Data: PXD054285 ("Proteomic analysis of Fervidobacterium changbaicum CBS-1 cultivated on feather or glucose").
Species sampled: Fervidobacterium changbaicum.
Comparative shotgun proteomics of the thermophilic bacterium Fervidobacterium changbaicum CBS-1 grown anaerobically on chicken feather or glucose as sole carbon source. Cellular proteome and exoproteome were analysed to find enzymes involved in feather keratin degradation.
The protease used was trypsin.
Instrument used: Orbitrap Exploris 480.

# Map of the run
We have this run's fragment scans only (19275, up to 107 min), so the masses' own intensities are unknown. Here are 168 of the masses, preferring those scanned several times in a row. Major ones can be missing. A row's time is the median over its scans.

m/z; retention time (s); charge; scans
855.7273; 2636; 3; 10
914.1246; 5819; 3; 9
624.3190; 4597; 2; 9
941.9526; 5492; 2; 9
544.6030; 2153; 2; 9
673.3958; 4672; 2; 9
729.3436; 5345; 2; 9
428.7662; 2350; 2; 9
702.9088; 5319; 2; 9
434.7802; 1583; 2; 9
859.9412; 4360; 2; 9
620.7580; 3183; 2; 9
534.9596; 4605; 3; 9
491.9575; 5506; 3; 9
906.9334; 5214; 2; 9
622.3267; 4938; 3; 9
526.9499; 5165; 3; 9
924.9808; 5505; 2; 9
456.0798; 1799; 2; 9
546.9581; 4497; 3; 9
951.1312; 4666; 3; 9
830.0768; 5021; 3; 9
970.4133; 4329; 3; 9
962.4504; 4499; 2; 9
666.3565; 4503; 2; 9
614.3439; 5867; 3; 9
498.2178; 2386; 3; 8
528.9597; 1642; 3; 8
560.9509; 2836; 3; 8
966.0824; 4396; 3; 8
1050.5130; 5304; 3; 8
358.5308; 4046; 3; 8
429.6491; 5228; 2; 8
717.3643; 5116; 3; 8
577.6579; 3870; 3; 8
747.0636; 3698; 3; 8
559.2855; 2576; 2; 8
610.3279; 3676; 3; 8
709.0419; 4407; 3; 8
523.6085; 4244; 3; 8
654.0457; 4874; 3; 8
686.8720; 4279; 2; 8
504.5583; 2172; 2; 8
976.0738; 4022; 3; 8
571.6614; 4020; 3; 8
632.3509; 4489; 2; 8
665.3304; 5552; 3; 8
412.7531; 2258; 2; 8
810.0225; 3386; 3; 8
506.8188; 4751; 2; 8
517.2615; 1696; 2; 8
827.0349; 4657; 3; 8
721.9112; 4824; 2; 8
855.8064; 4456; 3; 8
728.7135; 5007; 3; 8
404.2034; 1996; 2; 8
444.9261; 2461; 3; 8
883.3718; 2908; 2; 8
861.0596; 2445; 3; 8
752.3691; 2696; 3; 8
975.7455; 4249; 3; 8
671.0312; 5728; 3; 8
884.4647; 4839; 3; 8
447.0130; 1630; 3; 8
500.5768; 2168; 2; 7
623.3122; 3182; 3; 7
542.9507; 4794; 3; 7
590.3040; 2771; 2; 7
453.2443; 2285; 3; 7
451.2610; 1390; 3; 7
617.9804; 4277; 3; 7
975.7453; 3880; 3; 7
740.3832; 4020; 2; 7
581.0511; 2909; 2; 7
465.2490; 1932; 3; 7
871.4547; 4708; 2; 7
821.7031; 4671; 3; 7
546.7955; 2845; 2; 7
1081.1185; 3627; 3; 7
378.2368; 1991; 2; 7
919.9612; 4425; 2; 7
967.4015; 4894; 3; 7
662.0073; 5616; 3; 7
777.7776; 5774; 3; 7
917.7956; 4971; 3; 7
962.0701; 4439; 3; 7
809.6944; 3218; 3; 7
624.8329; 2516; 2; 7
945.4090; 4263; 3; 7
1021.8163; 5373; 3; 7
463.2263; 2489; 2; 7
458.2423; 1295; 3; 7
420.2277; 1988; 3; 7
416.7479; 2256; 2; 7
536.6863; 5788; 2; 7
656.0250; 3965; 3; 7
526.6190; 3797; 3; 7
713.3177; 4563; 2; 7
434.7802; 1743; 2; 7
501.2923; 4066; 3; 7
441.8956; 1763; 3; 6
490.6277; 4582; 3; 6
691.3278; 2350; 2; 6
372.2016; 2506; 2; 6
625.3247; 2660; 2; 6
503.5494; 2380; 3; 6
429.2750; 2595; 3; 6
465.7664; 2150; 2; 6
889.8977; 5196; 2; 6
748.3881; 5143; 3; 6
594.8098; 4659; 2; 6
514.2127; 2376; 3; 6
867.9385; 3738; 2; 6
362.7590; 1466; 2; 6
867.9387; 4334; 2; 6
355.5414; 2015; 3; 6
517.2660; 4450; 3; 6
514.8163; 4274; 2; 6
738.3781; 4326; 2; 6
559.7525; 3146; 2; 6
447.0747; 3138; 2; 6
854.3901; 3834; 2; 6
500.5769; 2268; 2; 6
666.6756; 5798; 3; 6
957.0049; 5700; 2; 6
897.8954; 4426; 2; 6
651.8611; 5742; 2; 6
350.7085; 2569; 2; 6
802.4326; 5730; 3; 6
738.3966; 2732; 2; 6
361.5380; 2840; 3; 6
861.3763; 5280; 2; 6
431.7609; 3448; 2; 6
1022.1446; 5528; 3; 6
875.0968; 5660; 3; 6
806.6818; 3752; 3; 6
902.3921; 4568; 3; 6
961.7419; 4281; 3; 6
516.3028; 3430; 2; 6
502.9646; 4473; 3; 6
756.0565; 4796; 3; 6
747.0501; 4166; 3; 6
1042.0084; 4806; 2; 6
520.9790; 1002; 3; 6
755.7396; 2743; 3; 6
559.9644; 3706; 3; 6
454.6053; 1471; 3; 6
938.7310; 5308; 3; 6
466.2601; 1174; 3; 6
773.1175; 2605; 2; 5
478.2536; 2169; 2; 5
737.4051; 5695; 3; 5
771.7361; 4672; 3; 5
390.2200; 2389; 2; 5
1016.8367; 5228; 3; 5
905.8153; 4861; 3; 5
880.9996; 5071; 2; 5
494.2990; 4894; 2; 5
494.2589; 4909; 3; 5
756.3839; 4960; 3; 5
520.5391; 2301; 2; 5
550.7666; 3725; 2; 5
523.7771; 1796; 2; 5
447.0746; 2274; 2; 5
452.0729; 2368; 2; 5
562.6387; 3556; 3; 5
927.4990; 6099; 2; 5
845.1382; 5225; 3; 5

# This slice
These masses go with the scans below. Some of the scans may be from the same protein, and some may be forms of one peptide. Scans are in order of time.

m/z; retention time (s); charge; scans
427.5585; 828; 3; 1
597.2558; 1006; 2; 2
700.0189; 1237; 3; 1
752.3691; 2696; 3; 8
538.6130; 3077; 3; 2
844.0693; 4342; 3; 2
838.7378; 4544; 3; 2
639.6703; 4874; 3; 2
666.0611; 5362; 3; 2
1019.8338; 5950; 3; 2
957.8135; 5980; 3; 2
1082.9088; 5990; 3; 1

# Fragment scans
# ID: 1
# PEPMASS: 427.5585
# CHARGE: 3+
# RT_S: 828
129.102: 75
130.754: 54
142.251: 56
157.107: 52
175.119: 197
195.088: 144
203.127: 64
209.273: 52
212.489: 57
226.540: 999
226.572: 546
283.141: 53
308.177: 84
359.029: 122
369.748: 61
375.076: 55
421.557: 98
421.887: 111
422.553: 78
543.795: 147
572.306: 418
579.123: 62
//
Shortlist:
1. HGATAVEHFRR (90%)
Fragment matches: 157.107 is y1-H2O, 175.119 is y1, 195.088 is b2, 308.177 is y4^2, 421.557 is parent-H2O^3, 421.887 is parent-NH3^3, 543.795 is y9^2, 572.306 is y10^2

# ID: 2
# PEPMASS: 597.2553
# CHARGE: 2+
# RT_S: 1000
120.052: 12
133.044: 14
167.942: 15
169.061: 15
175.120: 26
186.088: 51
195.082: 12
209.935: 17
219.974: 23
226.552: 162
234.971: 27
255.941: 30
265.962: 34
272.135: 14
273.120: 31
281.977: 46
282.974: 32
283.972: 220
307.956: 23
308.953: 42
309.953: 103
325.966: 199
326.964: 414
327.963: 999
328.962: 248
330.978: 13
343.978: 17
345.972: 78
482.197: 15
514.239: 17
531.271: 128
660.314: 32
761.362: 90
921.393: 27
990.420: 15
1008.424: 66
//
Shortlist: unidentified

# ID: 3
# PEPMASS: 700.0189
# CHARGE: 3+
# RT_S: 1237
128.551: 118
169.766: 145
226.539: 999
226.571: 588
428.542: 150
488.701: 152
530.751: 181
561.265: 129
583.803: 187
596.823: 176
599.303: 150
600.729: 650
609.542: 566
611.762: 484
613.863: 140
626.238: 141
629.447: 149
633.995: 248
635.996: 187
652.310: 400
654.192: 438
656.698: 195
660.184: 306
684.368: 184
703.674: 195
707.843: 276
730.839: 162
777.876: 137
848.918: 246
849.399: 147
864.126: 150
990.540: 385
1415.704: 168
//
Shortlist:
1. VREQLNLHHGDDPANPTGK (60%)
Fragment matches: 583.803 is b10-H2O^2, 684.368 is y7, 707.843 is b12^2, 848.918 is b15^2, 990.540 is b8

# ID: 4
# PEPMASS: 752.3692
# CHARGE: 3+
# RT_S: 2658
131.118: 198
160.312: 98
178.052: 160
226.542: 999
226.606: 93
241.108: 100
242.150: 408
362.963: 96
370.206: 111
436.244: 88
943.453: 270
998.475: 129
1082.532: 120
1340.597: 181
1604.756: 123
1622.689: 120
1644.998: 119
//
Shortlist:
1. LQQPSVYVC(cam)VGTGC(cam)TASGSRK (60%)
Fragment matches: 242.150 is b2, 370.206 is b3, 943.453 is y18^2, 998.475 is y19-H2O^2, 1340.597 is y13

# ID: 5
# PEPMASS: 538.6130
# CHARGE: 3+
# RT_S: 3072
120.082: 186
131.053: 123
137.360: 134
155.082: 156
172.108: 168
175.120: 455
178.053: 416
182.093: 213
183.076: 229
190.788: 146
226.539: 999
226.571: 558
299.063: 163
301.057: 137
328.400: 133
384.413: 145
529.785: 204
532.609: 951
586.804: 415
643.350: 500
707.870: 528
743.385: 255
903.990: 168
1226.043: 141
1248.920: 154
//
Shortlist:
1. QAELNQLREEIDR (99%)
Fragment matches: 172.108 is a2, 175.120 is y1, 182.093 is b2-H2O, 183.076 is b2-NH3, 529.785 is y8^2, 532.609 is parent-H2O^3, 586.804 is y9^2, 643.350 is y10^2, 707.870 is y11^2, 743.385 is y12^2

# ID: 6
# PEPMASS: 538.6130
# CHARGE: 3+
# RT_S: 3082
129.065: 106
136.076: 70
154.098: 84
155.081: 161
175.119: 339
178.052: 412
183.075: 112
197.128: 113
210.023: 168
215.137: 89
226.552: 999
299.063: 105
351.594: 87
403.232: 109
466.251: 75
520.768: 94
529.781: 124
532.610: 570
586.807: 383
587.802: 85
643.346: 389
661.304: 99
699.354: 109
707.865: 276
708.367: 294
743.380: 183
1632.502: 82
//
The same precursor as scan 5 and at about the same time. The peaks in common include scan 5's y1, y8^2, y9^2, y10^2, y11^2 and y12^2.
Shortlist:
1. QAELNQLREEIDR (99%)
Fragment matches: 175.119 is y1, 183.075 is b2-NH3, 403.232 is y3, 520.768 is y8-H2O^2, 529.781 is y8^2, 532.610 is parent-H2O^3, 586.807 is y9^2, 643.346 is y10^2, 661.304 is y5, 699.354 is y11-NH3^2, 707.865 is y11^2, 708.367 is y11^2 isotope, 743.380 is y12^2

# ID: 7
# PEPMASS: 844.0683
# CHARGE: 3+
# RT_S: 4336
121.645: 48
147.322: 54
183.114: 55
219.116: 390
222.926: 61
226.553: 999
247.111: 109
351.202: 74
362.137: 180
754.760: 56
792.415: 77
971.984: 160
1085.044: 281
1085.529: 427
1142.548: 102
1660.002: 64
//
Shortlist:
1. M(ox)VDPEPFDRPYGLSSQSGLSFGK (60%)
Fragment matches: 183.114 is b2-CH4SO, 219.116 is a2, 247.111 is b2, 351.202 is y3, 362.137 is b3, 792.415 is y15^2, 971.984 is y18^2, 1142.548 is y21^2

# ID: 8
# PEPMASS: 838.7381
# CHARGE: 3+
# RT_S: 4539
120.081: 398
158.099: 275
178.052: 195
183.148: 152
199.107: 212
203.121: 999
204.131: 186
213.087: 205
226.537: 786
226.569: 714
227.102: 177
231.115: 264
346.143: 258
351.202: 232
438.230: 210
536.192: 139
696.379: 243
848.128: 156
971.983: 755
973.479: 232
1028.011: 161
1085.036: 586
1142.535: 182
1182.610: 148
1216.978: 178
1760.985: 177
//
Shortlist:
1. MVDPEPFDRPYGLSSQSGLSFGK (90%)
Fragment matches: 120.081 is immonium F, 199.107 is int. PE-CO, 203.121 is a2, 204.131 is y2, 213.087 is int. DP, 227.102 is int. PE, 231.115 is b2, 346.143 is b3, 351.202 is y3, 438.230 is y4, 971.983 is y18^2, 1028.011 is y19-NH3^2, 1085.036 is y20^2, 1142.535 is y21^2

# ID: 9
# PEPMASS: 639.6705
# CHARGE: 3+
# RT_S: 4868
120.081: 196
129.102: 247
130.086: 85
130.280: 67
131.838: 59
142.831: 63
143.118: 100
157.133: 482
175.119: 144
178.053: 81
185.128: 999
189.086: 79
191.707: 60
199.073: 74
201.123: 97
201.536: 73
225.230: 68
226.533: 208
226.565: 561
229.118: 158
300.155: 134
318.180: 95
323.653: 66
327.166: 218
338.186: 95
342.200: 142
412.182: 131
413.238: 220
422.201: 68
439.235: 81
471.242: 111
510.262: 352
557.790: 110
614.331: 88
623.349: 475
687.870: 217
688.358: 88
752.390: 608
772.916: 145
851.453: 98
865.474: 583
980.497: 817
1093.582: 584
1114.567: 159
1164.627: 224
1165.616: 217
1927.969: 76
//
Shortlist:
1. ESGVGIFLSSHVLSEVEK (60%)
Fragment matches: 120.081 is immonium F, 129.102 is y1-H2O, 130.086 is y1-NH3, 189.086 is a2, 199.073 is b2-H2O, 412.182 is b5-H2O, 557.790 is b11^2, 614.331 is y11^2, 687.870 is y12^2, 772.916 is y14^2, 1114.567 is b11

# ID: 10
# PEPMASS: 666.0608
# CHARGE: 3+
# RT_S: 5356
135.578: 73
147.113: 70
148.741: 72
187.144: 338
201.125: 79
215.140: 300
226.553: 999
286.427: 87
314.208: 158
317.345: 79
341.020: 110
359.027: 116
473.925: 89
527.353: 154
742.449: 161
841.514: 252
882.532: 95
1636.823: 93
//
Shortlist:
1. TLVLTVAENTIVSQPVALK (90%)
Fragment matches: 147.113 is y1, 187.144 is a2, 201.125 is int. TV, 215.140 is b2, 314.208 is b3, 527.353 is y5, 742.449 is y7, 841.514 is y8, 882.532 is y17-H2O^2

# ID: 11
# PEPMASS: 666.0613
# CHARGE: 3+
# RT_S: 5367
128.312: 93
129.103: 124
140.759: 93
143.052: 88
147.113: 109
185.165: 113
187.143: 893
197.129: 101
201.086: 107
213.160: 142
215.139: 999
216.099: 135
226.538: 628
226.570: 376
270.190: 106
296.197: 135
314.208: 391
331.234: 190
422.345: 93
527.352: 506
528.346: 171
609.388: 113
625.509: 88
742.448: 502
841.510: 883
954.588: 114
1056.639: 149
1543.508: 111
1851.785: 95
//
The same precursor as scan 10 and at about the same time. Recurring here: scan 10's b2, b3, y1, y5, y7 and y8.
Shortlist:
1. TLVLTVAENTIVSQPVALK (99%)
Fragment matches: 129.103 is y1-H2O, 147.113 is y1, 185.165 is int. LV-CO, 187.143 is a2, 197.129 is b2-H2O, 201.086 is int. AE, 213.160 is int. LV, 215.139 is b2, 216.099 is int. NT, 296.197 is b3-H2O, 314.208 is b3, 331.234 is y3, 527.352 is y5, 528.346 is b5, 609.388 is b6-H2O, 742.448 is y7, 841.510 is y8, 954.588 is y9

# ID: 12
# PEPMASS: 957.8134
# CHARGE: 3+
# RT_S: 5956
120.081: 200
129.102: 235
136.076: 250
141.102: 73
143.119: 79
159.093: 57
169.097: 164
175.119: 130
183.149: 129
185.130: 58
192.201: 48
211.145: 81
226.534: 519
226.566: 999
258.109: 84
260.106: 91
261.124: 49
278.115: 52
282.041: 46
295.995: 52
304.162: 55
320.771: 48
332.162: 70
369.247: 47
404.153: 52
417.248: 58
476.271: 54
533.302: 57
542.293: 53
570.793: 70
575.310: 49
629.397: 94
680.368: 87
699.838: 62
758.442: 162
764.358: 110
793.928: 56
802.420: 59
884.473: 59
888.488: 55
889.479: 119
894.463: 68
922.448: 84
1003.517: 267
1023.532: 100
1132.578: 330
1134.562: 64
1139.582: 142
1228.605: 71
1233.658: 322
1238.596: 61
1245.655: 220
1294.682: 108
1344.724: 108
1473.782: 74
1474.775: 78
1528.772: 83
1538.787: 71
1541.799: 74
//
Shortlist:
1. KKYENYEALMQEVLENMELVLER (99%)
Fragment matches: 129.102 is b2^2, 136.076 is immonium Y, 175.119 is y1, 304.162 is y2, 417.248 is y3, 629.397 is y5, 699.838 is b11^2, 758.442 is y6, 764.358 is b12^2, 889.479 is y7, 1003.517 is y8, 1023.532 is y17^2, 1132.578 is y9, 1139.582 is b9, 1228.605 is y10-NH3, 1245.655 is y10, 1344.724 is y11, 1473.782 is y12, 1474.775 is y12 isotope

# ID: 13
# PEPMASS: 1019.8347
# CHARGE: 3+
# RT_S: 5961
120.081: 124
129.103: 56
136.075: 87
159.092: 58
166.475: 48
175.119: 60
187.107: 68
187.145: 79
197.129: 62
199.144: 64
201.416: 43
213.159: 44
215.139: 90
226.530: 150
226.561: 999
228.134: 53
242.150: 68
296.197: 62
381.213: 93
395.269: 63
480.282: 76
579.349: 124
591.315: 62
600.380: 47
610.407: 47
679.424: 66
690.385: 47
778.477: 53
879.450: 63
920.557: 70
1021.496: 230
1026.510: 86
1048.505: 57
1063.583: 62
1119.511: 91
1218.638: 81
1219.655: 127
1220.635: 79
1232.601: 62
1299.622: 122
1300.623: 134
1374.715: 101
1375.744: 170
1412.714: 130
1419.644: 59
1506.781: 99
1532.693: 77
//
Shortlist:
1. AIETAHEYGFLGENILGTDFSFDIEIR (90%)
Fragment matches: 120.081 is immonium F, 136.075 is immonium Y, 175.119 is y1, 879.450 is y7, 1026.510 is y8, 1119.511 is b10, 1232.601 is b11, 1299.622 is y11, 1300.623 is y11 isotope, 1412.714 is y12, 1532.693 is b14

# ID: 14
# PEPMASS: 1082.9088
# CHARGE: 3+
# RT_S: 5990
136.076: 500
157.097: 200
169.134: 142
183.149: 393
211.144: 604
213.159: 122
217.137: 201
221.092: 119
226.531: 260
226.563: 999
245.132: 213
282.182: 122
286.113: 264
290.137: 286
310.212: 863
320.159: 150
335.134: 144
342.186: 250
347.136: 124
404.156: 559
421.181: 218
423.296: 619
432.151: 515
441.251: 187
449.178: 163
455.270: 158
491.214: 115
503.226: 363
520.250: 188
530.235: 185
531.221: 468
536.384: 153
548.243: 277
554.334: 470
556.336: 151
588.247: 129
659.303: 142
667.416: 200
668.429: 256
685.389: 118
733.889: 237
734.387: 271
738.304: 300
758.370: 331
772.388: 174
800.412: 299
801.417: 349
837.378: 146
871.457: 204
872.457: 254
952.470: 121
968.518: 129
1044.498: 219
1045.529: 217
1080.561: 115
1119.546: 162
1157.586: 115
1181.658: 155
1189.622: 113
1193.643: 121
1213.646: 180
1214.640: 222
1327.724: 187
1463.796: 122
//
Shortlist:
1. VATLEEDLAGLSDVVTGLAAQIGDTDYLLRK (60%)
Fragment matches: 136.076 is immonium Y, 758.370 is b7, 871.457 is b8, 1080.561 is y9, 1193.643 is y10, 1463.796 is y13

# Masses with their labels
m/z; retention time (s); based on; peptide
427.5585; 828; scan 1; HGATAVEHFRR
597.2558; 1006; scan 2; unassigned
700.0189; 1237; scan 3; VREQLNLHHGDDPANPTGK (uncertain)
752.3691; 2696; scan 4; LQQPSVYVC(cam)VGTGC(cam)TASGSRK (uncertain)
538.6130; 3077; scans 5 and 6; QAELNQLREEIDR
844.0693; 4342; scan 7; M(ox)VDPEPFDRPYGLSSQSGLSFGK (uncertain)
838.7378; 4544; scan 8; MVDPEPFDRPYGLSSQSGLSFGK
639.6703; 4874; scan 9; ESGVGIFLSSHVLSEVEK (uncertain)
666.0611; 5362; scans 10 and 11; TLVLTVAENTIVSQPVALK
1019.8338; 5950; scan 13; AIETAHEYGFLGENILGTDFSFDIEIR
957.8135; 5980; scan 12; KKYENYEALMQEVLENMELVLER
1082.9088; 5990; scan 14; VATLEEDLAGLSDVVTGLAAQIGDTDYLLRK (uncertain)